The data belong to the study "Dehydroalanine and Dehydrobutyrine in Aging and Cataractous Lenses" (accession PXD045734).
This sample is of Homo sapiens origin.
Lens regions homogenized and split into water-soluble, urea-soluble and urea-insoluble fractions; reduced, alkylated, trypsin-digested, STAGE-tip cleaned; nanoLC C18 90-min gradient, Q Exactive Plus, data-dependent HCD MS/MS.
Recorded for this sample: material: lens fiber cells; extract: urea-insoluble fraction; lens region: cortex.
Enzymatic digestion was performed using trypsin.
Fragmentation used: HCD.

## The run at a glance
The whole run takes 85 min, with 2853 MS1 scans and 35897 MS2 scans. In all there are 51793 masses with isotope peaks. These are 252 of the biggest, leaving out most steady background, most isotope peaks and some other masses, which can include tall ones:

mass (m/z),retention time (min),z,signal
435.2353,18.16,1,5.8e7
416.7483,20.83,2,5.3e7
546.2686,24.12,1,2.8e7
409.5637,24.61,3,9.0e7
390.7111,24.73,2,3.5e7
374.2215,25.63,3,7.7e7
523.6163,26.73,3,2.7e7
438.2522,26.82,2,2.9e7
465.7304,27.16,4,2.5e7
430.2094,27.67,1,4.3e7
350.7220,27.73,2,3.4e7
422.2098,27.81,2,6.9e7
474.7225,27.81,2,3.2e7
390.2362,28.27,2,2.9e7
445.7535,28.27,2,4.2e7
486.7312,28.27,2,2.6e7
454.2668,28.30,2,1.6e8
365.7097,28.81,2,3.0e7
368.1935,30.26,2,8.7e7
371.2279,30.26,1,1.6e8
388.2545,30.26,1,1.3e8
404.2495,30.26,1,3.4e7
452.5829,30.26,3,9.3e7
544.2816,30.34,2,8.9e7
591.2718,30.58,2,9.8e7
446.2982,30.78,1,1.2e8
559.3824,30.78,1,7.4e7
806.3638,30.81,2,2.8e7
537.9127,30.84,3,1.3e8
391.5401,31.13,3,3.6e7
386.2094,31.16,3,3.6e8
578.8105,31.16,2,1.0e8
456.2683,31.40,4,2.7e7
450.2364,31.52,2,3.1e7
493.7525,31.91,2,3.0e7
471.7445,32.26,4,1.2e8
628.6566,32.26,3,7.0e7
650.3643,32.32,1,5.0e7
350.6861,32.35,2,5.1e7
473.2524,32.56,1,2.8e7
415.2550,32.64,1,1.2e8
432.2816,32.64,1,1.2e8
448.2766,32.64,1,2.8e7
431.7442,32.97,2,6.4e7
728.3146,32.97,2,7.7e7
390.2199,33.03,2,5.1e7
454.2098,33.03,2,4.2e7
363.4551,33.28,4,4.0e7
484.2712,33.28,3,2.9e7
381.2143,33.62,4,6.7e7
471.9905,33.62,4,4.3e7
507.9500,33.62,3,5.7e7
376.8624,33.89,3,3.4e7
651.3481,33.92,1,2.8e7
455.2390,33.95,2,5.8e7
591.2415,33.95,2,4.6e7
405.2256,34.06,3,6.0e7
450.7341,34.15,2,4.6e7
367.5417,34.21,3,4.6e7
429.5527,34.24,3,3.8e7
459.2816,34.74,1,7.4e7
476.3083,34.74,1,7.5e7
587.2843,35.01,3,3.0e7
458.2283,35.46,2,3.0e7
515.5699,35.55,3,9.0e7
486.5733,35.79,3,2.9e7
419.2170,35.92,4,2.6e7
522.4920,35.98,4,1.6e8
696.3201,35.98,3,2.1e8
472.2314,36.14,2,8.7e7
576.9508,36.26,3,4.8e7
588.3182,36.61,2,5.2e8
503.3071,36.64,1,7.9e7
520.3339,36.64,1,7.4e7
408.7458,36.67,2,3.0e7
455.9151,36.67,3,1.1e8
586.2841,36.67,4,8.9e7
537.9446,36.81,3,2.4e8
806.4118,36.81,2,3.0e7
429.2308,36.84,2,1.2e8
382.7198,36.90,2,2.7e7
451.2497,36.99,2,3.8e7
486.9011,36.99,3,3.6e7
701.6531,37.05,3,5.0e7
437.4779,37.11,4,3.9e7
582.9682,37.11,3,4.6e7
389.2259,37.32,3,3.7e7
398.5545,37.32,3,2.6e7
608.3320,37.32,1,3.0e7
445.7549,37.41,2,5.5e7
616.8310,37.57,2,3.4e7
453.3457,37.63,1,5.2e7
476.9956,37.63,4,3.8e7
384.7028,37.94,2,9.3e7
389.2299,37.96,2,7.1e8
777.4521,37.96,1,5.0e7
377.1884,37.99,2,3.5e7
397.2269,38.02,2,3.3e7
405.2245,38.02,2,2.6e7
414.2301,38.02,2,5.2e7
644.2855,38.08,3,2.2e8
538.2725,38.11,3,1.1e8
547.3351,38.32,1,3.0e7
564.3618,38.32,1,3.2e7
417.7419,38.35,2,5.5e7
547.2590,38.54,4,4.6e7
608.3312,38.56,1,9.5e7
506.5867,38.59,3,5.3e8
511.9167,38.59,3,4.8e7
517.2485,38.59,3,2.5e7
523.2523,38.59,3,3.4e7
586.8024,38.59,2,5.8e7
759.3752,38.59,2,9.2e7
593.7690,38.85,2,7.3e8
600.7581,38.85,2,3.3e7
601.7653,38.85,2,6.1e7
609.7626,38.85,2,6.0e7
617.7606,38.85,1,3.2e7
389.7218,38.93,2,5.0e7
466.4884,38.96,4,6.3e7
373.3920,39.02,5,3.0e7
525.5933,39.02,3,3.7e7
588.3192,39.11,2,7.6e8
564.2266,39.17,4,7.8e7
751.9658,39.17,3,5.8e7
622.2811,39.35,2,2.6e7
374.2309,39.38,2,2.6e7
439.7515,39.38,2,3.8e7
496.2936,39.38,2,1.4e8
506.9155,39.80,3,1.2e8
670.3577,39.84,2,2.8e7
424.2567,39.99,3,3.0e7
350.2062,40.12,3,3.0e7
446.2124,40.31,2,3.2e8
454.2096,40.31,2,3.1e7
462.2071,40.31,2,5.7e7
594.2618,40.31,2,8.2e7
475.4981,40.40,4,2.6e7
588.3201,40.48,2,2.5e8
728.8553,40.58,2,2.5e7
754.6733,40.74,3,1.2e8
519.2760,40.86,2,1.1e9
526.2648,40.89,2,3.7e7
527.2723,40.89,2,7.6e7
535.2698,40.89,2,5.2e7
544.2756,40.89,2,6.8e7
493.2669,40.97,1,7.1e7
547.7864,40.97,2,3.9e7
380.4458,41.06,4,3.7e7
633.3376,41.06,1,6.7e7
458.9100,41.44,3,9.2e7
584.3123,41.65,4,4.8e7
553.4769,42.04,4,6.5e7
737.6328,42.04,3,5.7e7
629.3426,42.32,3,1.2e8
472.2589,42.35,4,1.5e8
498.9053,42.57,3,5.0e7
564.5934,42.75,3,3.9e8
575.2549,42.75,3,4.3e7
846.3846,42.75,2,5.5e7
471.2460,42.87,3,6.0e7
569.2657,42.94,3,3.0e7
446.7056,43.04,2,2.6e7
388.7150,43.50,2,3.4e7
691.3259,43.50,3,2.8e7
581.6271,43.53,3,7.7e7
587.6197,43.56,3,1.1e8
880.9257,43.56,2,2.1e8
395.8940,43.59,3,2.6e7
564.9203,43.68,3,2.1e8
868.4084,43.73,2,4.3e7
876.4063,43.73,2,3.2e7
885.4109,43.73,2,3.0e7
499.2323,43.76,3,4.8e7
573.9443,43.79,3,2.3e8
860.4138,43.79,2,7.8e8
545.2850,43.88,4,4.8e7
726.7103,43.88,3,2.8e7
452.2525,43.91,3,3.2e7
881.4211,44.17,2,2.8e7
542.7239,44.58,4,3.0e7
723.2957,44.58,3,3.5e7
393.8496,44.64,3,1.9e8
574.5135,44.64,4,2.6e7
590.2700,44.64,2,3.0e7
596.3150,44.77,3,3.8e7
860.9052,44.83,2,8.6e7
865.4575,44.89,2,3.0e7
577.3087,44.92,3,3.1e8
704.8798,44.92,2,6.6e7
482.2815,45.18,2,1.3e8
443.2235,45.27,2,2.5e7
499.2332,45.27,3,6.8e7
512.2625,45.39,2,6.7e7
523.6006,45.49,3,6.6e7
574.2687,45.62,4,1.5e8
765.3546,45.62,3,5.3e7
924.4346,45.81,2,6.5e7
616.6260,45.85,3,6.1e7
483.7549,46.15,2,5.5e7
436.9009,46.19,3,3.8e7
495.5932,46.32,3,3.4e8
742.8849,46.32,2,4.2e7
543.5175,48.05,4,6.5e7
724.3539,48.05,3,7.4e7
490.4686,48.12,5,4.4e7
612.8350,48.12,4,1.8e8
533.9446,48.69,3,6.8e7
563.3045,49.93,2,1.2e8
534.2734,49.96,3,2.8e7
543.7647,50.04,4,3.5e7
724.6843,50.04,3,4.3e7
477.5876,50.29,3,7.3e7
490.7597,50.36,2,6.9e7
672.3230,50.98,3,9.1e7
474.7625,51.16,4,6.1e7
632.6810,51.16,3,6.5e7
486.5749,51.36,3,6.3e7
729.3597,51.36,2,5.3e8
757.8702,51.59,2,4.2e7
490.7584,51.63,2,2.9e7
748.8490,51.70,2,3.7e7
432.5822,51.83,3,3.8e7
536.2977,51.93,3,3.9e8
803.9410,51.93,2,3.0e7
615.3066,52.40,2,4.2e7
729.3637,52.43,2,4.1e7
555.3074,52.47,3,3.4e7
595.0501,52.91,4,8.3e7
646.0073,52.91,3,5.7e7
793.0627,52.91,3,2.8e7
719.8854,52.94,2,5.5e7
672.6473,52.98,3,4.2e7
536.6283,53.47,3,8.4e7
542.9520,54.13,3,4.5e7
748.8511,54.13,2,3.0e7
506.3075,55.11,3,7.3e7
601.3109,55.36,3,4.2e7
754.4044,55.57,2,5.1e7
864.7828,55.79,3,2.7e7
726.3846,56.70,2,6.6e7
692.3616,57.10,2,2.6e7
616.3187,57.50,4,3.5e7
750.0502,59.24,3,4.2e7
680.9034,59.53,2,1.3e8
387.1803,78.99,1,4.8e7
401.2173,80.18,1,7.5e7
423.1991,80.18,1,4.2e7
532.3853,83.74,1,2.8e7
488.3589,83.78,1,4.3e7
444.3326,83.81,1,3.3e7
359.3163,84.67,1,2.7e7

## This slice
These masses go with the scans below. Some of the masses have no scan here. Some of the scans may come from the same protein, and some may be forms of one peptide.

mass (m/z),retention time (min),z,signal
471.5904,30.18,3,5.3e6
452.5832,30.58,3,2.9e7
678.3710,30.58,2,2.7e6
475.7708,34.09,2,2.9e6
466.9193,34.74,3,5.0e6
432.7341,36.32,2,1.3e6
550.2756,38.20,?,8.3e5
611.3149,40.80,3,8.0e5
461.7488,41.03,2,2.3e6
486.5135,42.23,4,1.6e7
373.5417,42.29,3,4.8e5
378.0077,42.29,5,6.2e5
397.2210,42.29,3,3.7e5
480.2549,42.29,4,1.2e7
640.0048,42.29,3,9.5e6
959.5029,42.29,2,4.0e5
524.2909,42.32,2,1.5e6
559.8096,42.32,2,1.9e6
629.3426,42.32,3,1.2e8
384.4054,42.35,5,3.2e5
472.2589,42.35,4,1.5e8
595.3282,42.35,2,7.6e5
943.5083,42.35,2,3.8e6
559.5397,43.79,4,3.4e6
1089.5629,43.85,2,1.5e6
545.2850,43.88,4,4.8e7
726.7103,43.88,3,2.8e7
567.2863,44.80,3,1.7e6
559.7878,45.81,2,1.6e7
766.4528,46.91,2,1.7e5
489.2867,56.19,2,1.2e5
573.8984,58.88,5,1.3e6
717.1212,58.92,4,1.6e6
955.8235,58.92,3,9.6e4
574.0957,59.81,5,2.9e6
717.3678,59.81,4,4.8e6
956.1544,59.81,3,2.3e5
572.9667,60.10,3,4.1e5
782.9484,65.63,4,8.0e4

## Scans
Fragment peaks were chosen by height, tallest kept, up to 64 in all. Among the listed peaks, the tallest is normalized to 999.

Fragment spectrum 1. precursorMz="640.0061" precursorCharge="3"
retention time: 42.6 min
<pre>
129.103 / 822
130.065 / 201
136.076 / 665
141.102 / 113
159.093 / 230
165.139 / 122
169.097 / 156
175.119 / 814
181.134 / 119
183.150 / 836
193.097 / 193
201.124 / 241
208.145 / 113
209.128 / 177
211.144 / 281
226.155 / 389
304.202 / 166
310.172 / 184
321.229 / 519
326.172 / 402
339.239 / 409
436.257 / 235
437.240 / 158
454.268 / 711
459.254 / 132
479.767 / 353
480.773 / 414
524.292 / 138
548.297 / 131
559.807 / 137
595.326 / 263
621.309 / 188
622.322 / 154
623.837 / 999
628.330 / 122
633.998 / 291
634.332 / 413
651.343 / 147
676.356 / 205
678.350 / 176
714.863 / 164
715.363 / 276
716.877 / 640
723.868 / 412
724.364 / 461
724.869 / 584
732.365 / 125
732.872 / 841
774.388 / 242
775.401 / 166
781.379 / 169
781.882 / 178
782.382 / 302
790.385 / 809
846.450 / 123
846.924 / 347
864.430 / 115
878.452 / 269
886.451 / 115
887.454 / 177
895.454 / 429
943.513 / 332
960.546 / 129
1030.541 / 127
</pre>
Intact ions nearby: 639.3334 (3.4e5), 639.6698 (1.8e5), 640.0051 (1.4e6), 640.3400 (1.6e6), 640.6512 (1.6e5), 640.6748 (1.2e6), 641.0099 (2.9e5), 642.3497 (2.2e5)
Assigned peaks:
175.119: y1 +R
960.546: y8
480.773: y8^2
524.292: y9^2 +S
559.807: y10^2 +A
595.326: y11^2 +A
623.837: y12^2 +G
732.872: y13^2 +W(diox)
790.385: y14^2 +D
846.924: y15^2 +I
895.454: y16^2 +P
226.155: b2 +KP
339.239: b3 +I
454.268: b4 +D
548.297: y4-NH3
676.356: y5-NH3
943.513: y8-NH3
1030.541: y9-NH3
723.868: y13-H2O^2
724.364: y13-NH3^2
781.379: y14-H2O^2
886.451: y16-H2O^2
208.145: b2-H2O
209.128: b2-NH3
321.229: b3-H2O
436.257: b4-H2O
437.240: b4-NH3
782.382: b7-H2O
633.998: parent-H2O^3
634.332: parent-NH3^3
141.102: PA-CO internal
169.097: PA internal
183.150: PI-CO internal
211.144: PI internal
326.172: PID internal
159.093: immonium W
724.869: y13-NH3^2 isotope
781.882: y14-H2O^2 isotope
Candidate peptides: {"KPIDW(diox)GAASPAVQSFRR": 0.90}

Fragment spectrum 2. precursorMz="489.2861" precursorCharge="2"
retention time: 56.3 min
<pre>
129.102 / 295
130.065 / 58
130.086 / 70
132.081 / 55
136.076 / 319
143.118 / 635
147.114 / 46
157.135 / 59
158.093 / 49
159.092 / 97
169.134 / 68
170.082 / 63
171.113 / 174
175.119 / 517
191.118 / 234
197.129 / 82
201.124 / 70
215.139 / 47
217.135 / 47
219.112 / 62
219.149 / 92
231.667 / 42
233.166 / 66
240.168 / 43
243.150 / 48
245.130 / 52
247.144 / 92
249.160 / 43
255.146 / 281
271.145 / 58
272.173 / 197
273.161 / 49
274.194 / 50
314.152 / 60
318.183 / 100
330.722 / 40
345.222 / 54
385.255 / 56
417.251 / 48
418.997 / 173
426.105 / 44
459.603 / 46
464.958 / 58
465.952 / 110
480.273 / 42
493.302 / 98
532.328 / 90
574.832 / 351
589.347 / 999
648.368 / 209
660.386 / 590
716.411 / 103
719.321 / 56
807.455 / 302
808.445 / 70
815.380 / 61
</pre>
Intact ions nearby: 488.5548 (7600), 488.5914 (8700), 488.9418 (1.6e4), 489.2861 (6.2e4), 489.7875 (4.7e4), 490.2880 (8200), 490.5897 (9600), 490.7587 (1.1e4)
Assigned peaks:
175.119: y1 +R
272.173: y2 +P
385.255: y3 +L
532.328: y4 +F
589.347: y5 +G
660.386: y6 +A
807.455: y7 +F
171.113: b2 +GL
318.183: b3 +F
158.093: y1-NH3
255.146: y2-NH3
143.118: a2
480.273: parent-H2O^2
191.118: FA-CO internal
219.112: FA internal
Candidate peptides: {"GLFAGFLPR": 0.99}

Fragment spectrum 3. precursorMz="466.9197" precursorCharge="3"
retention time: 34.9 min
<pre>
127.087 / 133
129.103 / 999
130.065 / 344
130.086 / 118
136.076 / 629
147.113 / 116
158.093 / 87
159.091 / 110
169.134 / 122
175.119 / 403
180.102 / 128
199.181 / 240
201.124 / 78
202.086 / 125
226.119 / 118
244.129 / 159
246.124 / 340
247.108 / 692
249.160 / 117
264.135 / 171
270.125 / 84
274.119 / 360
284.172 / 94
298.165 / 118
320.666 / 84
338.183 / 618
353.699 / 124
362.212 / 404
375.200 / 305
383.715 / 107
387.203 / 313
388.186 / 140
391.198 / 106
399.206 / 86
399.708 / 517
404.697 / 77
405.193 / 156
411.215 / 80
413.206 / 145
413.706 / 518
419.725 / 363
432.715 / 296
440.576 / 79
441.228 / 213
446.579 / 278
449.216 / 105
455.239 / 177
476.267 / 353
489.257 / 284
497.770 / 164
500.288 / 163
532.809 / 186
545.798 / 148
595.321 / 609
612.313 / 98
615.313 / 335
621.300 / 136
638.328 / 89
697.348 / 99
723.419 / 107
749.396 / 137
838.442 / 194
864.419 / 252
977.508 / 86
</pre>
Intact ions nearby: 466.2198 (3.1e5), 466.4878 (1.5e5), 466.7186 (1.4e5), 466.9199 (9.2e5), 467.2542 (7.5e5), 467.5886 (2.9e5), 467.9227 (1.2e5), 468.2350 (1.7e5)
Assigned peaks: nothing assigned
Candidate peptides: unassigned

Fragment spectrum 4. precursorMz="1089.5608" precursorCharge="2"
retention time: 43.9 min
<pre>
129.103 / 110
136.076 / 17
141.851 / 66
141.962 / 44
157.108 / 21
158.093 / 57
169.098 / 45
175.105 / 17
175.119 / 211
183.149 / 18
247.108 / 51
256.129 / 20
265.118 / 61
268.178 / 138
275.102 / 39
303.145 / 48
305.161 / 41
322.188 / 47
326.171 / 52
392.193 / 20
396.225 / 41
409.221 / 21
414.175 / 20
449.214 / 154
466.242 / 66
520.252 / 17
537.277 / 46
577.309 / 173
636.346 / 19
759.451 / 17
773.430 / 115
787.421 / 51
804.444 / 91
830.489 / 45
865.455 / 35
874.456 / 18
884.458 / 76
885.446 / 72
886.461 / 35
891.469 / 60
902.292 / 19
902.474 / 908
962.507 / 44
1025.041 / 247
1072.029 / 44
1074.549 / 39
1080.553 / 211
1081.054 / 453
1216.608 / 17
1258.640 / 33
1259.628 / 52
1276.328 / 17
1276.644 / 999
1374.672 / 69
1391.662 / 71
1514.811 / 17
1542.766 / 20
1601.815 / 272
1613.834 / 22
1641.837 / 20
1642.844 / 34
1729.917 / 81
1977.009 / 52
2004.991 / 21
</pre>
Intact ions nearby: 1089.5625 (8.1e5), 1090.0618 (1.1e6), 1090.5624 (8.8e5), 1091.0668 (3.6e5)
Assigned peaks:
175.119: y1 +R
322.188: y2 +F
409.221: y3 +S
537.277: y4 +Q
636.346: y5 +V
804.444: y7 +PA
891.469: y8 +S
962.507: y9 +A
1276.644: y12 +WGA
1391.662: y13 +D
1601.815: y15 +PI
1729.917: y16 +K
865.455: y16^2
1025.041: y18^2 +YR
449.214: b3 +EYR
577.309: b4 +K
902.474: b7 +PID
1216.608: b10 +WGA
1374.672: b12 +AS
1542.766: b14 +PA
1641.837: b15 +V
885.446: b16^2 +Q
157.108: y1-H2O
158.093: y1-NH3
305.161: y2-NH3
392.193: y3-NH3
520.252: y4-NH3
1258.640: y12-H2O
1259.628: y12-NH3
275.102: b2-H2O
884.458: b7-H2O
265.118: a2
1613.834: a15
1080.553: parent-H2O^2
1081.054: parent-NH3^2
169.098: PA internal
256.129: ASP internal
326.171: PID internal
396.225: PAVQ internal
136.076: immonium Y
1642.844: b15 isotope
Candidate peptides: {"EYRKPIDWGAASPAVQSFR": 0.99}

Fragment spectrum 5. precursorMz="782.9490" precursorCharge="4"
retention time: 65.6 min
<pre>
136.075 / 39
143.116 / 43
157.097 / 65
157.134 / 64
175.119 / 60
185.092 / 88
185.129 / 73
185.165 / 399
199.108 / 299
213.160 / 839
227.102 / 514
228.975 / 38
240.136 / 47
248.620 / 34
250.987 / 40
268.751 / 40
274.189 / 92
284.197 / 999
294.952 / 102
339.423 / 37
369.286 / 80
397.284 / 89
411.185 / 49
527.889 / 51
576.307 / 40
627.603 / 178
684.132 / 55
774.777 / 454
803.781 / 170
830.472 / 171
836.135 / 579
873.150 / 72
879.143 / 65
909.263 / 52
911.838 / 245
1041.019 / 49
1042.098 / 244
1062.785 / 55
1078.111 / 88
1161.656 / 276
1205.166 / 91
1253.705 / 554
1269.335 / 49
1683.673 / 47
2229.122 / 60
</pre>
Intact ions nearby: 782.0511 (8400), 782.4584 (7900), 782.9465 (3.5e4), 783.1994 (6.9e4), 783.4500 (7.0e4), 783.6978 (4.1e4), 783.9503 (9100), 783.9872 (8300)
Assigned peaks:
175.119: y1 +R
274.189: y2 +V
830.472: y7
1042.098: y18^2
1161.656: y21^2 +PAA
774.777: y21^3
1205.166: y22^2 +S
803.781: y22^3
1253.705: y23^2 +P
836.135: y23^3
879.143: y24^3 +E
213.160: b2 +VL
284.197: b3 +A
397.284: b4 +L
185.165: a2
369.286: a4
157.097: PS-CO internal
157.134: LA-CO internal
185.092: PS internal
185.129: LA internal
199.108: PT internal
227.102: PE internal
240.136: PAA internal
411.185: PEPS internal
Candidate peptides: {"VLALPEPSPAAPTLRSELELTLGKLEQ(deam)VR": 0.85, "something else": 0.15}

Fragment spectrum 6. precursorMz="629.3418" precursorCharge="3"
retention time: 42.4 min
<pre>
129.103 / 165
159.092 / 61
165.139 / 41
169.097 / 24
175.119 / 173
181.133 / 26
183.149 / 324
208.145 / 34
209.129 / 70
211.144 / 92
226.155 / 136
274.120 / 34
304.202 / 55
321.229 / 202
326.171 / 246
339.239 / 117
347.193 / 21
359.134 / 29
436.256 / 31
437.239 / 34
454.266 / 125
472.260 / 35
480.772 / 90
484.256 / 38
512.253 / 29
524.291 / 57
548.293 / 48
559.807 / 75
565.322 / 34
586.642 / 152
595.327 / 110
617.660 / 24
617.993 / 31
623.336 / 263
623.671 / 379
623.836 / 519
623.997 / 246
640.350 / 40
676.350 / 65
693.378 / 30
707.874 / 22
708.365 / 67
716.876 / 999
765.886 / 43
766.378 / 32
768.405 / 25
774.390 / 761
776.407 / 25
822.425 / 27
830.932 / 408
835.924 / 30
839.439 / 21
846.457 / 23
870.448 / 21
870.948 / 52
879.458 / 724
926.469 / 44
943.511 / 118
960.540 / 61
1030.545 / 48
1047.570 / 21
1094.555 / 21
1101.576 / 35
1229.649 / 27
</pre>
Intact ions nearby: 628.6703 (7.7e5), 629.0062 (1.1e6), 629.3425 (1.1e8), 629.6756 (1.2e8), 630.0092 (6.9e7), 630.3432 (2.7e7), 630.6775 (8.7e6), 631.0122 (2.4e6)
Relative to scan 1, this peptide measures about 31.99 Da lighter. Recurring here: that scan's b4, y1, y8, y8^2, y9^2, y10^2, y11^2 and y12^2. Shifted by that mass, divided by the ion's charge: that scan's y13^2 to 716.876, y14^2 to 774.390, y15^2 to 830.932, y16^2 to 879.458.
Assigned peaks:
175.119: y1 +R
565.322: y4 +SFR
693.378: y5 +Q
347.193: y5^2
960.540: y8 +PAV
480.772: y8^2
1047.570: y9 +S
524.291: y9^2
559.807: y10^2 +A
595.327: y11^2 +A
623.836: y12^2 +G
716.876: y13^2 +W
774.390: y14^2 +D
830.932: y15^2 +I
879.458: y16^2 +P
586.642: y16^3
226.155: b2 +KP
339.239: b3 +I
454.266: b4 +D
640.350: b5 +W
768.405: b7 +GA
839.439: b8 +A
926.469: b9 +S
1094.555: b11 +PA
548.293: y4-NH3
676.350: y5-NH3
846.457: y7-NH3
943.511: y8-NH3
472.260: y8-NH3^2
1030.545: y9-NH3
1101.576: y10-NH3
1229.649: y12-NH3
707.874: y13-H2O^2
708.365: y13-NH3^2
870.448: y16-H2O^2
870.948: y16-NH3^2
208.145: b2-H2O
209.129: b2-NH3
321.229: b3-H2O
436.256: b4-H2O
437.239: b4-NH3
623.336: parent-H2O^3
169.097: PA internal
183.149: PI-CO internal
211.144: PI internal
326.171: PID internal
359.134: DWG internal
512.253: PIDW internal
159.092: immonium W
623.671: parent-H2O^3 isotope
Candidate peptides: {"KPIDWGAASPAVQSFRR": 0.99}

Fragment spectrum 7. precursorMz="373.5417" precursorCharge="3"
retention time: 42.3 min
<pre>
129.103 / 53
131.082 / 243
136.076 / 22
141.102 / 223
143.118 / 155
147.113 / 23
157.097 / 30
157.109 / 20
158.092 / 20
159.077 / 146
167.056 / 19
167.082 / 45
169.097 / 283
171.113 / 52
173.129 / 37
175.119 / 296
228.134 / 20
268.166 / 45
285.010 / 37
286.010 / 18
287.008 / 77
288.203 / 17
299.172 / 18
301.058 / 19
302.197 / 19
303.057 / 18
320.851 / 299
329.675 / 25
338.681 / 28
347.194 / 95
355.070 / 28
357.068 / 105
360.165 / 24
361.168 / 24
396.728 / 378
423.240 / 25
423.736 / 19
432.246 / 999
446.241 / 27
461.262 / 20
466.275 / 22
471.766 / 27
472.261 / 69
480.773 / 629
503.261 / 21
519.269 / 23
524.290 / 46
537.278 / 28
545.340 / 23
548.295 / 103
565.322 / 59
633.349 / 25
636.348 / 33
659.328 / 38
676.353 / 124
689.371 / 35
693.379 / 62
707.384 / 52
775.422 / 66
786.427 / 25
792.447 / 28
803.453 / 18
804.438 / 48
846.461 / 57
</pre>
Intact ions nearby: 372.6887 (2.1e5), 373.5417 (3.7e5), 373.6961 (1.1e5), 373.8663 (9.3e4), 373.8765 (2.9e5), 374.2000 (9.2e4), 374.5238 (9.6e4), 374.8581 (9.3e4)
Relative to scan 6, this peptide measures about 767.40 Da lighter. The two peak together, so the shorter may have broken off the longer in the ion source. Shared peaks include that scan's y1, y4, y5, y5^2, y8^2 and y9^2.
Assigned peaks:
175.119: y1 +R
565.322: y4 +SFR
693.379: y5 +Q
347.194: y5^2
792.447: y6 +V
396.728: y6^2
432.246: y7^2 +A
480.773: y8^2 +P
320.851: y8^3
524.290: y9^2 +S
159.077: b2 +AS
157.109: y1-H2O
158.092: y1-NH3
461.262: y3-NH3
548.295: y4-NH3
676.353: y5-NH3
338.681: y5-NH3^2
775.422: y6-NH3
846.461: y7-NH3
423.240: y7-H2O^2
423.736: y7-NH3^2
471.766: y8-H2O^2
472.261: y8-NH3^2
131.082: a2
228.134: a3
141.102: PA-CO internal
143.118: AV-CO internal
169.097: PA internal
171.113: AV internal
268.166: PAV internal
299.172: AVQ internal
519.269: QSFR internal
Candidate peptides: {"ASPAVQSFRR": 0.99}

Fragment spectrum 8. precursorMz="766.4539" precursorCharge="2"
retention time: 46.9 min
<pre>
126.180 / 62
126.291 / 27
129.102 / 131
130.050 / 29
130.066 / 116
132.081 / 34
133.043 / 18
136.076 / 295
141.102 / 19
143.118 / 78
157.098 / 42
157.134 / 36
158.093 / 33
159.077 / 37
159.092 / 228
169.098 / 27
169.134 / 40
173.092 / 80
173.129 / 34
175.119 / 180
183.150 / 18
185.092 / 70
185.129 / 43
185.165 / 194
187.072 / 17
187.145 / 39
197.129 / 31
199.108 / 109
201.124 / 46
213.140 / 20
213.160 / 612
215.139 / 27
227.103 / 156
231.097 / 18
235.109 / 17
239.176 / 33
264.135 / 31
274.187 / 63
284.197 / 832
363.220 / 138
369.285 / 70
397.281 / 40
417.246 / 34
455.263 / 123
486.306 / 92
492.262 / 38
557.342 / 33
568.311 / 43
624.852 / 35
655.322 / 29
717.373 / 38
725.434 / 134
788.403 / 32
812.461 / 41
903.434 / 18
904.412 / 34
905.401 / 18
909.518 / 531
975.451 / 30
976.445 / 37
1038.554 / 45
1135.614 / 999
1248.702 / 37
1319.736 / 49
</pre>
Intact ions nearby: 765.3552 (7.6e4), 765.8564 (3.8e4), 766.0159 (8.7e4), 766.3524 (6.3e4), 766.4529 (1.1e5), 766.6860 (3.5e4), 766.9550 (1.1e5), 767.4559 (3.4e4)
Compared with scan 5, this peptide measures about 1596.87 Da lighter. Recurring here: scan 5's b2, b3, b4 and y1. Moved by the same mass, divided by the ion's charge: that scan's y21^2 to 363.220 (y7^2 here), y23^2 to 455.263 (y9^2 here).
Assigned peaks:
175.119: y1 +R
486.306: y4 +PTL
557.342: y5 +A
725.434: y7 +PA
363.220: y7^2
812.461: y8 +S
909.518: y9 +P
455.263: y9^2
1038.554: y10 +E
1135.614: y11 +P
568.311: y11^2
1248.702: y12 +L
624.852: y12^2
1319.736: y13 +A
213.160: b2 +VL
284.197: b3 +A
397.281: b4 +L
158.093: y1-NH3
185.165: a2
369.285: a4
141.102: PA-CO internal
157.098: PS-CO internal
157.134: LA-CO internal
169.098: PA internal
185.092: PS internal
185.129: LA internal
187.145: TL-CO internal
197.129: TL-H2O internal
199.108: PT internal
215.139: TL internal
227.103: PE internal
Candidate peptides: {"VLALPEPSPAAPTLR": 0.99}

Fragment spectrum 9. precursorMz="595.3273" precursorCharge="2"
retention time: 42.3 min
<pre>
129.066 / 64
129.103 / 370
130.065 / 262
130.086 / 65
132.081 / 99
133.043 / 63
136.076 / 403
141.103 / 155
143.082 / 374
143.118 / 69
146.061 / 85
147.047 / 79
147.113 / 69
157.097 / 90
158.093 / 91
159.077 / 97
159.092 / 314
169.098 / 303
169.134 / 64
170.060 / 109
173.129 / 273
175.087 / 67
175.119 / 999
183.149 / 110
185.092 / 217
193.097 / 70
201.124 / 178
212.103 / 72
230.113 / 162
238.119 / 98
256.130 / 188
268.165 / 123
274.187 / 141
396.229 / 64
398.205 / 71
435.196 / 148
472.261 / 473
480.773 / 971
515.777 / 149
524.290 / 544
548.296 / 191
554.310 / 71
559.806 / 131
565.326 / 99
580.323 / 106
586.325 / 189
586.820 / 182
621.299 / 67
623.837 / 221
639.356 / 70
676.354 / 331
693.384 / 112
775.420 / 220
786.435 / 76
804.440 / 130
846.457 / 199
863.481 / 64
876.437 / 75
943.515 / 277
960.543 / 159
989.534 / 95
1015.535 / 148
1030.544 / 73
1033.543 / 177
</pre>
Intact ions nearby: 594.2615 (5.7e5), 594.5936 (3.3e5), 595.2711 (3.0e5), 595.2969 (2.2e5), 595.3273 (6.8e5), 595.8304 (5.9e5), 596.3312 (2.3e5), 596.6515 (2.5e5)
Compared with scan 7, the neutral mass is about 71.04 Da heavier. Recurring here: that scan's y1, y4, y5, y8^2 and y9^2. Shifted by that mass: scan 7's b2 to 230.113 (b3 here), y6 to 863.481 (y7 here).
Assigned peaks:
175.119: y1 +R
565.326: y4 +SFR
693.384: y5 +Q
863.481: y7 +AV
960.543: y8 +P
480.773: y8^2
524.290: y9^2 +S
559.806: y10^2 +A
143.082: b2 +AA
230.113: b3 +S
398.205: b5 +PA
1015.535: b10
158.093: y1-NH3
548.296: y4-NH3
676.354: y5-NH3
775.420: y6-NH3
846.457: y7-NH3
943.515: y8-NH3
472.261: y8-NH3^2
1030.544: y9-NH3
515.777: y9-NH3^2
212.103: b3-H2O
586.325: parent-H2O^2
586.820: parent-NH3^2
141.103: PA-CO internal
157.097: SP-CO internal
159.077: AS internal
169.098: PA internal
185.092: SP internal
238.119: ASP-H2O internal
256.130: ASP internal
268.165: PAV internal
Candidate peptides: {"AASPAVQSFRR": 0.99}

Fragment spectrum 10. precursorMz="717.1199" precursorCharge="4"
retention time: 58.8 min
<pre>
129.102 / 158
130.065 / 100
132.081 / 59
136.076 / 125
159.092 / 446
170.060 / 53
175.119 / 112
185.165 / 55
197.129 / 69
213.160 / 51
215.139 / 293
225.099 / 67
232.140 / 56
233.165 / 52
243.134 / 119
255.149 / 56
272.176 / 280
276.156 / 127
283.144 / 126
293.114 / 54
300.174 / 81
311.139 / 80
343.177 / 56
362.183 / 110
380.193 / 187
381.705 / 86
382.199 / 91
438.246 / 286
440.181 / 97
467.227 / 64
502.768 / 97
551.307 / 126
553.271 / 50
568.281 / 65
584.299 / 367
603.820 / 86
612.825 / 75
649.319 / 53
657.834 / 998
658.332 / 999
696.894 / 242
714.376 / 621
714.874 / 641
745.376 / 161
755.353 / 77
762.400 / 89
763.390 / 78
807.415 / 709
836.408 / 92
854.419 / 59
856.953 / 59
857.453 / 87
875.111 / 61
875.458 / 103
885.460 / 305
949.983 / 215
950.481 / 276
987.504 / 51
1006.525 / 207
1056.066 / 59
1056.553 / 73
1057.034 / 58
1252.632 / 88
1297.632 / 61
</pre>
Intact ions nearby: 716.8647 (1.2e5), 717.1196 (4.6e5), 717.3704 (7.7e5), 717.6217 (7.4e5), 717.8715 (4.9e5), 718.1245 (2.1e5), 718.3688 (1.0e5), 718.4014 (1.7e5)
Assigned peaks:
175.119: y1 +R
232.140: y2 +G
551.307: y4 +YR
276.156: y4^2
762.400: y6 +PN
381.705: y6^2
438.246: y7^2 +L
502.768: y8^2 +E
584.299: y9^2 +Y
657.834: y10^2 +F
714.376: y11^2 +I
807.415: y12^2 +W
856.953: y13^2 +V
885.460: y14^2 +G
949.983: y15^2 +E
1006.525: y16^2 +L
1056.066: y17^2 +V
875.111: y21^3
243.134: b2 +EI
380.193: b3 +H
467.227: b4 +S
755.353: b6 +C(cam)K
854.419: b7 +V
1252.632: b11
745.376: y6-NH3
987.504: y8-NH3
1297.632: y10-NH3
649.319: y10-NH3^2
362.183: b3-H2O
836.408: b7-H2O
950.481: b8-NH3
568.281: b10-H2O^2
215.139: a2
185.165: VL-CO internal
213.160: VL internal
225.099: HS internal
272.176: WI-CO internal
283.144: FY-CO internal
293.114: YE internal
300.174: WI internal
311.139: FY internal
343.177: GVW internal
440.181: FYE internal
136.076: immonium Y
159.092: immonium W
658.332: y10^2 isotope
714.874: y11^2 isotope
857.453: y13^2 isotope
Candidate peptides: {"EIHSC(cam)KVLEGVWIFYELPNYRGR": 0.99}

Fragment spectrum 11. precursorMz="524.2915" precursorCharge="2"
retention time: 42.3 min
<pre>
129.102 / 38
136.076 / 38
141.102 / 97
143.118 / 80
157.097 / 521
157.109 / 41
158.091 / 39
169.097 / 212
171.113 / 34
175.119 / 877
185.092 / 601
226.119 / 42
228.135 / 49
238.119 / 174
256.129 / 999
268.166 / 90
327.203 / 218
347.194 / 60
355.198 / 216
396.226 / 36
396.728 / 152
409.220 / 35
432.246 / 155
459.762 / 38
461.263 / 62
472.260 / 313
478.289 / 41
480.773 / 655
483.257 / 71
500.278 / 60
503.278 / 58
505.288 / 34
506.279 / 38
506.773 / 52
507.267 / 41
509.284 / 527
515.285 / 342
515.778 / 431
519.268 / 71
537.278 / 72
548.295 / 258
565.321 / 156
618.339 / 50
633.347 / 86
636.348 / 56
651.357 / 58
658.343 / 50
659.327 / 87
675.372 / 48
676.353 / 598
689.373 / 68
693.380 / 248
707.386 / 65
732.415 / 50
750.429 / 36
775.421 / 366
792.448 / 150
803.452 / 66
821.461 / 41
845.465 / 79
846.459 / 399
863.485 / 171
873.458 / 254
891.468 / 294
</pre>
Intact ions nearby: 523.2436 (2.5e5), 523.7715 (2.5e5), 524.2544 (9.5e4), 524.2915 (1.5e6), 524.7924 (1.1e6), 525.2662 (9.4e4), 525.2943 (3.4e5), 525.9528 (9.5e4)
Against scan 7, this peptide measures about 71.03 Da lighter. The two peak together, so the shorter may have broken off the longer in the ion source. Recurring here: that scan's y1, y4, y5, y5^2, y6, y6^2, y7^2 and y8^2.
Assigned peaks:
175.119: y1 +R
478.289: y3 +FR
565.321: y4 +S
693.380: y5 +Q
347.194: y5^2
792.448: y6 +V
396.728: y6^2
863.485: y7 +A
432.246: y7^2
480.773: y8^2 +P
185.092: b2 +SP
256.129: b3 +A
355.198: b4 +V
483.257: b5 +Q
873.458: b8 +SFR
157.109: y1-H2O
158.091: y1-NH3
461.263: y3-NH3
548.295: y4-NH3
675.372: y5-H2O
676.353: y5-NH3
775.421: y6-NH3
846.459: y7-NH3
472.260: y8-NH3^2
238.119: b3-H2O
157.097: a2
228.135: a3
327.203: a4
845.465: a8
515.285: parent-H2O^2
515.778: parent-NH3^2
141.102: PA-CO internal
143.118: AV-CO internal
169.097: PA internal
171.113: AV internal
268.166: PAV internal
396.226: PAVQ internal
519.268: QSFR internal
Candidate peptides: {"SPAVQSFRR": 0.99}

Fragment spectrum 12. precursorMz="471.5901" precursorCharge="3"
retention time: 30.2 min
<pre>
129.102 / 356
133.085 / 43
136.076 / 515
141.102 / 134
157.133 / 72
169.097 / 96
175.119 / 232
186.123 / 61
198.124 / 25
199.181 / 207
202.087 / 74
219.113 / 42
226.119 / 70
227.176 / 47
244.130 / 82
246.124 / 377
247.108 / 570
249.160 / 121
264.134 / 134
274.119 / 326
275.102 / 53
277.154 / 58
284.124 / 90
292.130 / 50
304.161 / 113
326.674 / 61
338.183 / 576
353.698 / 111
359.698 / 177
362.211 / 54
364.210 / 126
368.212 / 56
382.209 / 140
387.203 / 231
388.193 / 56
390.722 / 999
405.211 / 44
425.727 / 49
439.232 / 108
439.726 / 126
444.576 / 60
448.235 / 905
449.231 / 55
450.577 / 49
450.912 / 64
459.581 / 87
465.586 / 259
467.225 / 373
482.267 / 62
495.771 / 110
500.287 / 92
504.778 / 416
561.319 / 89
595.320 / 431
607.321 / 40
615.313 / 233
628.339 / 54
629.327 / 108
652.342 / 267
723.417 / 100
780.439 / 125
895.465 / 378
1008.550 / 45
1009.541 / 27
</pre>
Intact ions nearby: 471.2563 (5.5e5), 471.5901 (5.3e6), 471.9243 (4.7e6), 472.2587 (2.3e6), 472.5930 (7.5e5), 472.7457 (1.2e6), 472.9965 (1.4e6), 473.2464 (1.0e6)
Assigned peaks:
175.119: y1 +R
338.183: y2 +Y
467.225: y3 +E
652.342: y4 +K(cam)
326.674: y4^2
780.439: y5 +K
390.722: y5^2
895.465: y6 +D
448.235: y6^2
1008.550: y7 +L
504.778: y7^2
561.319: y8^2 +L
292.130: b2 +QY
405.211: b3 +L
382.209: y5-NH3^2
439.232: y6-H2O^2
439.726: y6-NH3^2
495.771: y7-H2O^2
274.119: b2-H2O
275.102: b2-NH3
387.203: b3-H2O
500.287: b4-H2O
615.313: b5-H2O
264.134: a2
465.586: parent-H2O^3
199.181: LL-CO internal
227.176: LL internal
244.130: DK internal
249.160: YL-CO internal
277.154: YL internal
136.076: immonium Y
Candidate peptides: {"QYLLDKK(cam)EYR": 0.55, "QYLLDK(cam)KEYR": 0.15, "something else": 0.30}
The doubt is over which residue is modified.

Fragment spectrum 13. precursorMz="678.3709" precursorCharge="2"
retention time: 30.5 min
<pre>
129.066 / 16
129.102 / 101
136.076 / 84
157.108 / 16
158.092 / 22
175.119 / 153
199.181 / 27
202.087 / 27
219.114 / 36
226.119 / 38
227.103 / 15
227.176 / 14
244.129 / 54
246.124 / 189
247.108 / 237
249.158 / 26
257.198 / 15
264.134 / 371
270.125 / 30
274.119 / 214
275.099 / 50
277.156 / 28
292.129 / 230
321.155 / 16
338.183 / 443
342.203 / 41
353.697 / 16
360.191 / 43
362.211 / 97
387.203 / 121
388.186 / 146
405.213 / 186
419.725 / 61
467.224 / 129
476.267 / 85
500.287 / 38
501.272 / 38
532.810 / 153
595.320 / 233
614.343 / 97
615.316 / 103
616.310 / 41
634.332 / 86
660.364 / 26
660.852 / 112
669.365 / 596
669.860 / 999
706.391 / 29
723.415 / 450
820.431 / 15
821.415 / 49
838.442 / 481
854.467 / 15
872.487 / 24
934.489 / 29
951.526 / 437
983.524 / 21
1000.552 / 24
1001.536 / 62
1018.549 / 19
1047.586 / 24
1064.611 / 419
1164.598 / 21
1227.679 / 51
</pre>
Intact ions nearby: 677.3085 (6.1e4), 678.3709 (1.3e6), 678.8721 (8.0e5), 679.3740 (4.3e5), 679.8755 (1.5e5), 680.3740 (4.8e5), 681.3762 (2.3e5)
Assigned peaks:
175.119: y1 +R
338.183: y2 +Y
467.224: y3 +E
595.320: y4 +K
723.415: y5 +K
362.211: y5^2
838.442: y6 +D
419.725: y6^2
951.526: y7 +L
476.267: y7^2
1064.611: y8 +L
532.810: y8^2
1227.679: y9 +Y
614.343: y9^2
292.129: b2 +QY
405.213: b3 +L
1018.549: b8
157.108: y1-H2O
158.092: y1-NH3
321.155: y2-NH3
706.391: y5-NH3
353.697: y5-NH3^2
820.431: y6-H2O
821.415: y6-NH3
1047.586: y8-NH3
274.119: b2-H2O
275.099: b2-NH3
387.203: b3-H2O
388.186: b3-NH3
500.287: b4-H2O
501.272: b4-NH3
615.316: b5-H2O
872.487: b7-NH3
1000.552: b8-H2O
1001.536: b8-NH3
1164.598: b9-NH3
264.134: a2
669.365: parent-H2O^2
669.860: parent-NH3^2
199.181: LL-CO internal
227.176: LL internal
244.129: DK internal
249.158: YL-CO internal
257.198: KK internal
277.156: YL internal
342.203: LLD internal
136.076: immonium Y
Candidate peptides: {"QYLLDKKEYR": 0.99}

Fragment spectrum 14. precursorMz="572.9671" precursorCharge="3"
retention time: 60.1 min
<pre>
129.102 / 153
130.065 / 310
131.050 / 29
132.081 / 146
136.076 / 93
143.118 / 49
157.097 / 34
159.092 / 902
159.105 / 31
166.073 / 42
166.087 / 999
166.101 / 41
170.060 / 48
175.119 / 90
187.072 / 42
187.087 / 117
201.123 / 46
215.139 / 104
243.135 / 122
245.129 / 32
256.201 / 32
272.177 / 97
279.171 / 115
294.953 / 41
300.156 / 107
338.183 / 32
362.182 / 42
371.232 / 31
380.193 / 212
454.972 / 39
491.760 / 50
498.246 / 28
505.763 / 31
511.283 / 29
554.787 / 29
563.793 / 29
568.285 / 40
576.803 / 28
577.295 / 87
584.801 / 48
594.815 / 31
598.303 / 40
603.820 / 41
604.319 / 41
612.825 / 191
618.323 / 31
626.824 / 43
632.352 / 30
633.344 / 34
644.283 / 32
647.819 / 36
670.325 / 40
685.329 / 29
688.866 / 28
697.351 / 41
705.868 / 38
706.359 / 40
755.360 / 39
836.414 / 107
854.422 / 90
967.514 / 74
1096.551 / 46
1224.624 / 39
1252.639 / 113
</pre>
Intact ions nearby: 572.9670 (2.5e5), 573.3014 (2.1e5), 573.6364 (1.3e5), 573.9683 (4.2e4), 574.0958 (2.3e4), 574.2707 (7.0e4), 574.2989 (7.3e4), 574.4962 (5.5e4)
Against scan 10, this peptide measures about 1148.57 Da lighter. The peaks in common include that scan's b2, b3, b6, b7 and b11.
Assigned peaks:
166.087: y1 +F
279.171: y2 +I
243.135: b2 +EI
380.193: b3 +H
755.360: b6 +SC(cam)K
854.422: b7 +V
967.514: b8 +L
1096.551: b9 +E
577.295: b10^2 +G
1252.639: b11 +V
626.824: b11^2
362.182: b3-H2O
836.414: b7-H2O
568.285: b10-H2O^2
215.139: a2
129.102: GV-CO internal
157.097: GV internal
187.072: EG internal
300.156: LEG internal
338.183: IHS internal
159.092: immonium W
Candidate peptides: {"EIHSC(cam)KVLEGVWIF": 0.99}

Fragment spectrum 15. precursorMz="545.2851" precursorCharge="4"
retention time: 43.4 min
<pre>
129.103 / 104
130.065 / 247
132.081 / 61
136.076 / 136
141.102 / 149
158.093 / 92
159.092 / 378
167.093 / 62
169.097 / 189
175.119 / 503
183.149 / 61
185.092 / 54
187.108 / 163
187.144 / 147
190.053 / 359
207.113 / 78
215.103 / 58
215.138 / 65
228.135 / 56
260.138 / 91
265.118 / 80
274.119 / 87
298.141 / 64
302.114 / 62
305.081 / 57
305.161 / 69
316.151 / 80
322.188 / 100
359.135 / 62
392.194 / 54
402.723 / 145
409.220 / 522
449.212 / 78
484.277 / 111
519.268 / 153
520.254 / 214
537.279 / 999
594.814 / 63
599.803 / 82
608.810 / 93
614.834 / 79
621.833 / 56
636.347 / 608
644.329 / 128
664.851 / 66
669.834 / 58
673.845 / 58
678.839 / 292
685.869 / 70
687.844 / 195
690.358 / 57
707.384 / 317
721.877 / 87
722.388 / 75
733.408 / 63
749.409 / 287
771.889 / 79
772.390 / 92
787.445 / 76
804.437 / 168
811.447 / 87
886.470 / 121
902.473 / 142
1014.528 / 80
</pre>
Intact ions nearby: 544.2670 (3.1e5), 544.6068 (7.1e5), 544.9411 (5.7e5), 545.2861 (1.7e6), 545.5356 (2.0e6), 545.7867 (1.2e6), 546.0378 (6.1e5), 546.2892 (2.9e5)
The same neutral mass as scan 4, in a different charge state. The peaks in common include scan 4's b3, b7, y1, y2, y3, y4, y5 and y7.
Assigned peaks:
175.119: y1 +R
322.188: y2 +F
409.220: y3 +S
537.279: y4 +Q
636.347: y5 +V
707.384: y6 +A
804.437: y7 +P
402.723: y7^2
449.212: b3 +EYR
787.445: b6 +KPI
902.473: b7 +D
608.810: b10^2 +WGA
644.329: b11^2 +A
687.844: b12^2 +S
771.889: b14^2 +PA
158.093: y1-NH3
305.161: y2-NH3
392.194: y3-NH3
519.268: y4-H2O
520.254: y4-NH3
260.138: y4-H2O^2
690.358: y6-NH3
599.803: b10-H2O^2
678.839: b12-H2O^2
265.118: a2
141.102: PA-CO internal
169.097: PA internal
185.092: SP internal
228.135: VQ internal
274.119: DW-CO internal
302.114: DW internal
359.135: DWG internal
136.076: immonium Y
159.092: immonium W
772.390: b14^2 isotope
Candidate peptides: {"EYRKPIDWGAASPAVQSFR": 0.99}

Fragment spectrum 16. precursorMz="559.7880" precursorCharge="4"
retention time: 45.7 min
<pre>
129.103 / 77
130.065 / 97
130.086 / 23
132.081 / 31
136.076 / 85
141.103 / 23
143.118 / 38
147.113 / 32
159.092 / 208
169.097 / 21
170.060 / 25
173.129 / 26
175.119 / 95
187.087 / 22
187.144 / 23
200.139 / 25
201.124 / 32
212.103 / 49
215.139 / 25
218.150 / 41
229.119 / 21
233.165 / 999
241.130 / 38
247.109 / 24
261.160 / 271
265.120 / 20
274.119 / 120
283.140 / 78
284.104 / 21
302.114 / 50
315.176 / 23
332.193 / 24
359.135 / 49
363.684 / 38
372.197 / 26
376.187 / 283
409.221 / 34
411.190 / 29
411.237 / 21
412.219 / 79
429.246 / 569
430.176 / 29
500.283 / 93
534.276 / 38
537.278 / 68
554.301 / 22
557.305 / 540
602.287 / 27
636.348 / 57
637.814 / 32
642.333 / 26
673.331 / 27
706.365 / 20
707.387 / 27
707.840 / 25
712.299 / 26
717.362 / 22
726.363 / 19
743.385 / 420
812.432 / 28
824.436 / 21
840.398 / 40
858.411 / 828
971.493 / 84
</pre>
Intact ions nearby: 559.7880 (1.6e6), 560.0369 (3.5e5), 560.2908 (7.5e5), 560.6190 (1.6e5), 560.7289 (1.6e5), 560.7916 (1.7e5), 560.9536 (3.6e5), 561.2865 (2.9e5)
Assigned peaks:
175.119: y1 +R
409.221: y3 +SF
537.278: y4 +Q
636.348: y5 +V
707.387: y6 +A
637.814: b10^2
673.331: b11^2 +A
707.840: b12-H2O^2
265.120: a2
136.076: immonium Y
159.092: immonium W
Candidate peptides: {"EYRK(cm)PIDWGAASPAVQSFR": 0.35, "something else": 0.65}

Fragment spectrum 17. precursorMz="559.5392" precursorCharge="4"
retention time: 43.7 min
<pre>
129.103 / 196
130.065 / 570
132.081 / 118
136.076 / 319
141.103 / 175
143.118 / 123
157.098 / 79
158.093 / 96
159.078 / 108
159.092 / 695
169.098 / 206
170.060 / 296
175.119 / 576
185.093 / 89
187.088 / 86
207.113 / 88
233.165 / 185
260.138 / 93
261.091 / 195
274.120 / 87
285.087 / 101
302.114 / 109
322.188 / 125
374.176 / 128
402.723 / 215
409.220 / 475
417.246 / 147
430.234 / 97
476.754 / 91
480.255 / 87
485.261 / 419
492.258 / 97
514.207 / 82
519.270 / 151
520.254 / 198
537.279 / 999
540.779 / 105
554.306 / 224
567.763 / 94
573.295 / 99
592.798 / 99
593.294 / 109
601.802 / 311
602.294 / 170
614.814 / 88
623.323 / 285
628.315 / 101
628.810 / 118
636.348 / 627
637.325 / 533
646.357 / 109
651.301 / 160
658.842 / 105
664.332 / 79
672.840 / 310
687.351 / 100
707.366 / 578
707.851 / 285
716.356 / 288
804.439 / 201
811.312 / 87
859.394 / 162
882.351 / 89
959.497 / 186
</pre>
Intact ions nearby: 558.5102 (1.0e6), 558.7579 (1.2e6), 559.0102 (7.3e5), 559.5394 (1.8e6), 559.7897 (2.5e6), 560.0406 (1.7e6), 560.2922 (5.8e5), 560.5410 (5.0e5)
Assigned peaks:
175.119: y1 +R
322.188: y2 +F
409.220: y3 +S
537.279: y4 +Q
636.348: y5 +V
804.439: y7 +PA
402.723: y7^2
959.497: b7
480.255: b7^2
573.295: b8^2 +W
601.802: b9^2 +G
637.325: b10^2 +A
672.840: b11^2 +A
716.356: b12^2 +S
158.093: y1-NH3
519.270: y4-H2O
520.254: y4-NH3
260.138: y4-H2O^2
592.798: b9-H2O^2
593.294: b9-NH3^2
628.315: b10-H2O^2
628.810: b10-NH3^2
664.332: b11-NH3^2
141.103: PA-CO internal
157.098: SP-CO internal
159.078: AS internal
169.098: PA internal
185.093: SP internal
274.120: DW-CO internal
302.114: DW internal
136.076: immonium Y
159.092: immonium W
Candidate peptides: {"EYRK(cam)PIDWGAASPAVQSFR": 0.30, "(cam)-EYRKPIDWGAASPAVQSFR": 0.25, "EYRKPID(cam)WGAASPAVQSFR": 0.10, "E(cam)YRKPIDWGAASPAVQSFR": 0.10, "something else": 0.25}
The doubt is over which residue is modified.

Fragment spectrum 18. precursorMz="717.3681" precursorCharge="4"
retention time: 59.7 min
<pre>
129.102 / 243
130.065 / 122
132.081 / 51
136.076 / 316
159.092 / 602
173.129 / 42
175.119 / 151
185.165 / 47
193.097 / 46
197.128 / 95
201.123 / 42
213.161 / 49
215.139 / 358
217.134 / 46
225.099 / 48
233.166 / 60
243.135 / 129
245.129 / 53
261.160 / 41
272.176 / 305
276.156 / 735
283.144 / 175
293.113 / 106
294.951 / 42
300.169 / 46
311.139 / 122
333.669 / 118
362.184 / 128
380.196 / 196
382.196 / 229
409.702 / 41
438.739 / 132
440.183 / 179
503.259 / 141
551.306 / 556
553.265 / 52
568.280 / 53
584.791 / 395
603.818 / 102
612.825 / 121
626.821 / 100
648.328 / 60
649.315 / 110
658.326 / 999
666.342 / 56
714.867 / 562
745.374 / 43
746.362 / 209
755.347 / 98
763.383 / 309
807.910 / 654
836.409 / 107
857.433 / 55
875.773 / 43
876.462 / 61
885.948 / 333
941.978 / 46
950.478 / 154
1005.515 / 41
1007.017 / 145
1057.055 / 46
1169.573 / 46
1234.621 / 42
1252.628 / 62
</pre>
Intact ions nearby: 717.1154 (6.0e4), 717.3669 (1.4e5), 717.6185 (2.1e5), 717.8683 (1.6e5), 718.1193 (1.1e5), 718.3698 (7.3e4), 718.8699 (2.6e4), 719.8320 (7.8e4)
Against scan 10, the neutral mass is about 0.99 Da heavier. Recurring here: scan 10's b2, b3, b6, b11, y1, y4 and y4^2. Moved by the same mass, divided by the ion's charge: that scan's y6 to 763.383, y6^2 to 382.196, y7^2 to 438.739, y8^2 to 503.259, y9^2 to 584.791.
Assigned peaks:
175.119: y1 +R
551.306: y4 +YRG
276.156: y4^2
333.669: y5^2 +N(deam)
763.383: y6 +P
382.196: y6^2
876.462: y7 +L
438.739: y7^2
1005.515: y8 +E
503.259: y8^2
584.791: y9^2 +Y
658.326: y10^2 +F
714.867: y11^2 +I
807.910: y12^2 +W
857.433: y13^2 +V
885.948: y14^2 +G
950.478: y15^2 +E
1007.017: y16^2 +L
243.135: b2 +EI
380.196: b3 +H
755.347: b6 +SC(cam)K
1252.628: b11
626.821: b11^2
746.362: y6-NH3
362.184: b3-H2O
836.409: b7-H2O
568.280: b10-H2O^2
1234.621: b11-H2O
215.139: a2
185.165: VL-CO internal
213.161: VL internal
225.099: HS internal
233.166: IF-CO internal
261.160: IF internal
272.176: WI-CO internal
283.144: FY-CO internal
293.113: YE internal
300.169: WI internal
311.139: FY internal
440.183: FYE internal
553.265: IFYE internal
136.076: immonium Y
159.092: immonium W
Candidate peptides: {"EIHSC(cam)KVLEGVWIFYELPN(deam)YRGR": 0.99}

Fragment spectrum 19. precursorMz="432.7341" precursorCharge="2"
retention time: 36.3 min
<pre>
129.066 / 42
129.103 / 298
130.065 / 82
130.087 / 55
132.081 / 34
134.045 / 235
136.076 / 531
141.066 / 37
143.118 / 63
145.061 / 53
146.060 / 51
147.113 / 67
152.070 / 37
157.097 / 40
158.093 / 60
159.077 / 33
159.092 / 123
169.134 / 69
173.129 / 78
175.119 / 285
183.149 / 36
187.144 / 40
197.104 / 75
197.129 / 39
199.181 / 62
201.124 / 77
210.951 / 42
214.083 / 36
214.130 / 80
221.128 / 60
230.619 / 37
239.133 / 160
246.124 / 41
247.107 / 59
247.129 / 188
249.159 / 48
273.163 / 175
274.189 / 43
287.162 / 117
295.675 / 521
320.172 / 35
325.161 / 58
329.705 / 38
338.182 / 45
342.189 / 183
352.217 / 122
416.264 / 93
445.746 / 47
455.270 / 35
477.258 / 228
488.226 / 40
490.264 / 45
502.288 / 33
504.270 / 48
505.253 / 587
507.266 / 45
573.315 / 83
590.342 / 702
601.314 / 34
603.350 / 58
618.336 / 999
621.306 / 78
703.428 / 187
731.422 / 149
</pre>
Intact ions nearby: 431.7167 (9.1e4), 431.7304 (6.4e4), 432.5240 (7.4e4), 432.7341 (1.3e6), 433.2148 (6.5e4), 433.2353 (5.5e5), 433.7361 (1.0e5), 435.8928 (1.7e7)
Assigned peaks:
134.045: y1 +D
247.129: y2 +L
214.130: b2 +GR
342.189: b3 +Q
505.253: b4 +Y
618.336: b5 +L
731.422: b6 +L
197.104: b2-NH3
325.161: b3-NH3
488.226: b4-NH3
601.314: b5-NH3
477.258: a4
590.342: a5
703.428: a6
136.076: immonium Y
Candidate peptides: {"GRQYLLD": 0.95}

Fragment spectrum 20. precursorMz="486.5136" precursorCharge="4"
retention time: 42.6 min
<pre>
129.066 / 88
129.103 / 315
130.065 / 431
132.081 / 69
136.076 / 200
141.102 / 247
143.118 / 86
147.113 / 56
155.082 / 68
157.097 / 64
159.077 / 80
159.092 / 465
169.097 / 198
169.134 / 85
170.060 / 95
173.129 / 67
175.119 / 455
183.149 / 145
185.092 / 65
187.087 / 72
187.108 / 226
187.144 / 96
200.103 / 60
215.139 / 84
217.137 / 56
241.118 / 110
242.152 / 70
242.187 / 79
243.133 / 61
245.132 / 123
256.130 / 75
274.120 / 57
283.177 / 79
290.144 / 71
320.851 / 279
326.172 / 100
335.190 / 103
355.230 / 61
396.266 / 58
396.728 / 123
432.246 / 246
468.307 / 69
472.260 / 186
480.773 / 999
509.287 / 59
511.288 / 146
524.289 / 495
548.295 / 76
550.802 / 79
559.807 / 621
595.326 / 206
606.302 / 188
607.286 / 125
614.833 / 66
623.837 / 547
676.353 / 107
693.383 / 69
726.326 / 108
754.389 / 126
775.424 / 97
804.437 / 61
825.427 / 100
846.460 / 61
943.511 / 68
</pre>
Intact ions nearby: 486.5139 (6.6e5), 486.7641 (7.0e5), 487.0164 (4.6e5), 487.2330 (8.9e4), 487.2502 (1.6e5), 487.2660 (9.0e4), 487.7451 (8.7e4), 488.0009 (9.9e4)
Assigned peaks:
175.119: y1 +R
693.383: y5
396.728: y6^2 +V
432.246: y7^2 +A
480.773: y8^2 +P
320.851: y8^3
524.289: y9^2 +S
559.807: y10^2 +A
595.326: y11^2 +A
623.837: y12^2 +G
283.177: b2 +(cam)-KP
396.266: b3 +I
511.288: b4 +D
754.389: b6 +WG
825.427: b7 +A
548.295: y4-NH3
676.353: y5-NH3
775.424: y6-NH3
846.460: y7-NH3
943.511: y8-NH3
472.260: y8-NH3^2
550.802: y10-H2O^2
614.833: y12-H2O^2
129.066: GA internal
141.102: PA-CO internal
157.097: SP-CO internal
159.077: AS internal
169.097: PA internal
185.092: SP internal
200.103: GAA internal
256.130: ASP internal
326.172: PID internal
159.092: immonium W
Candidate peptides: {"(cam)-KPIDWGAASPAVQSFRR": 0.30, "K(cam)PIDWGAASPAVQSFRR": 0.30, "KPID(cam)WGAASPAVQSFRR": 0.05, "something else": 0.35}
The doubt is over which residue is modified.

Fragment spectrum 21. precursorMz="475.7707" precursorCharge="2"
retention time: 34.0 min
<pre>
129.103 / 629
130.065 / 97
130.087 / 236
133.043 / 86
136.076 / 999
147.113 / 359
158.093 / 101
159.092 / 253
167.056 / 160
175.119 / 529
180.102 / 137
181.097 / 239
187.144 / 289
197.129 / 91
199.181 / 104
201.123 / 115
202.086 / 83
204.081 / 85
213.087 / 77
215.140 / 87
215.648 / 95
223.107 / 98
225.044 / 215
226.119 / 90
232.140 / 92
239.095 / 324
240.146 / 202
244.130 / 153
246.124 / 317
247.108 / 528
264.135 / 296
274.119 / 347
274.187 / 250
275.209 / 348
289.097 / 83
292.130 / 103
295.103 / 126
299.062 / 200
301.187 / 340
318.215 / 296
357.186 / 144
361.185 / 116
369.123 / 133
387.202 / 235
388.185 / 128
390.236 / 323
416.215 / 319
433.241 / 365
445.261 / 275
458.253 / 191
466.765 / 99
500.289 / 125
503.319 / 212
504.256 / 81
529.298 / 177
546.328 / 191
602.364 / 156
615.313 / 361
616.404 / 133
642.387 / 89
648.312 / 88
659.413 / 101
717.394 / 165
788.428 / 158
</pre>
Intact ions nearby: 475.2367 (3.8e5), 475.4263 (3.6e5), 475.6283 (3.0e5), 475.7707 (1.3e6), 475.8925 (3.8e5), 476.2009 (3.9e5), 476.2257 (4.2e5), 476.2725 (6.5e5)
Against scan 13, this peptide measures about 405.20 Da lighter. Shared peaks include that scan's b2. Moved by the same mass: scan 13's y5 to 318.215 (y2 here), y6 to 433.241 (y3 here), y7 to 546.328 (y4 here), y8 to 659.413 (y5 here).
Assigned peaks:
147.113: y1 +K
318.215: y2 +K(carb)
433.241: y3 +D
546.328: y4 +L
659.413: y5 +L
292.130: b2 +QY
129.103: y1-H2O
130.087: y1-NH3
301.187: y2-NH3
416.215: y3-NH3
529.298: y4-NH3
642.387: y5-NH3
274.119: b2-H2O
387.202: b3-H2O
388.185: b3-NH3
500.289: b4-H2O
615.313: b5-H2O
264.135: a2
466.765: parent-H2O^2
136.076: immonium Y
Candidate peptides: {"QYLLDK(carb)K": 0.90}

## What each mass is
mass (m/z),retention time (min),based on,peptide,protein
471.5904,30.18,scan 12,QYLLDKK(cam)EYR (uncertain),"CRYGS, if the peptide is right"
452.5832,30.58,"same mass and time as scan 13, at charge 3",QYLLDKKEYR,CRYGS
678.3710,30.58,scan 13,QYLLDKKEYR,CRYGS
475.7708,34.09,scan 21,QYLLDK(carb)K,CRYGS
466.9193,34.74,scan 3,unlabelled,-
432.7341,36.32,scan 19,GRQYLLD,CRYGS
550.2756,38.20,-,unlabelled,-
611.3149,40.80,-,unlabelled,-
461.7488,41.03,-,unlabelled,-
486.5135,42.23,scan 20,(cam)-KPIDWGAASPAVQSFRR (only a guess),"CRYGS, if the peptide is right"
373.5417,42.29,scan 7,ASPAVQSFRR,CRYGS
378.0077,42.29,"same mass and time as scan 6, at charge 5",KPIDWGAASPAVQSFRR,CRYGS
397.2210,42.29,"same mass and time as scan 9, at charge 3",AASPAVQSFRR,CRYGS
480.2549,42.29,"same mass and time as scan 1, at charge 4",KPIDW(diox)GAASPAVQSFRR,CRYGS
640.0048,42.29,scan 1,KPIDW(diox)GAASPAVQSFRR,CRYGS
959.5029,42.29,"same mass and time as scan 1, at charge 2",KPIDW(diox)GAASPAVQSFRR,CRYGS
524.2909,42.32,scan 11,SPAVQSFRR,CRYGS
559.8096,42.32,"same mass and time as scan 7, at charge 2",ASPAVQSFRR,CRYGS
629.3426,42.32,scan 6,KPIDWGAASPAVQSFRR,CRYGS
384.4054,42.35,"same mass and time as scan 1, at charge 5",KPIDW(diox)GAASPAVQSFRR,CRYGS
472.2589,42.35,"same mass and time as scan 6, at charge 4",KPIDWGAASPAVQSFRR,CRYGS
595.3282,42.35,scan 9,AASPAVQSFRR,CRYGS
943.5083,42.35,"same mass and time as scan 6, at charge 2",KPIDWGAASPAVQSFRR,CRYGS
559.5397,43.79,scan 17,EYRK(cam)PIDWGAASPAVQSFR (only a guess),"CRYGS, if the peptide is right"
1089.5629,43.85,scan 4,EYRKPIDWGAASPAVQSFR,CRYGS
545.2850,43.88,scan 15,EYRKPIDWGAASPAVQSFR,CRYGS
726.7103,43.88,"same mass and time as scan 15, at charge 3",EYRKPIDWGAASPAVQSFR,CRYGS
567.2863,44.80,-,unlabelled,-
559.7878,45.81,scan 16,EYRK(cm)PIDWGAASPAVQSFR (only a guess),"CRYGS, if the peptide is right"
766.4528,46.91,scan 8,VLALPEPSPAAPTLR,PLEC
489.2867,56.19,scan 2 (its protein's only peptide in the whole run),GLFAGFLPR,SLC25A39 (rests on one peptide)
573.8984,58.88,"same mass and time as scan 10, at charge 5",EIHSC(cam)KVLEGVWIFYELPNYRGR,CRYGS
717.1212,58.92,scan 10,EIHSC(cam)KVLEGVWIFYELPNYRGR,CRYGS
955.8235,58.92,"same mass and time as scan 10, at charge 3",EIHSC(cam)KVLEGVWIFYELPNYRGR,CRYGS
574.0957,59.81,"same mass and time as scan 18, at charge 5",EIHSC(cam)KVLEGVWIFYELPN(deam)YRGR,CRYGS
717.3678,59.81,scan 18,EIHSC(cam)KVLEGVWIFYELPN(deam)YRGR,CRYGS
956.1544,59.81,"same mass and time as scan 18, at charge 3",EIHSC(cam)KVLEGVWIFYELPN(deam)YRGR,CRYGS
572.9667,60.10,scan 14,EIHSC(cam)KVLEGVWIF,CRYGS
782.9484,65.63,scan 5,VLALPEPSPAAPTLRSELELTLGKLEQ(deam)VR,PLEC

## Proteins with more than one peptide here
- Scans 1, 4, 6, 7, 9, 10, 11, 13, 14, 15, 18, 19 and 21: 10 peptides of Gamma-crystallin S (CRYGS, P22914). These scans cover residues 126-175 of its 178 residues. Scans 12, 16, 17 and 20 may belong here too.
- Scans 5 and 8: 2 peptides of Plectin (PLEC, Q15149). These scans cover residues 1187-1215 of its 4684 residues.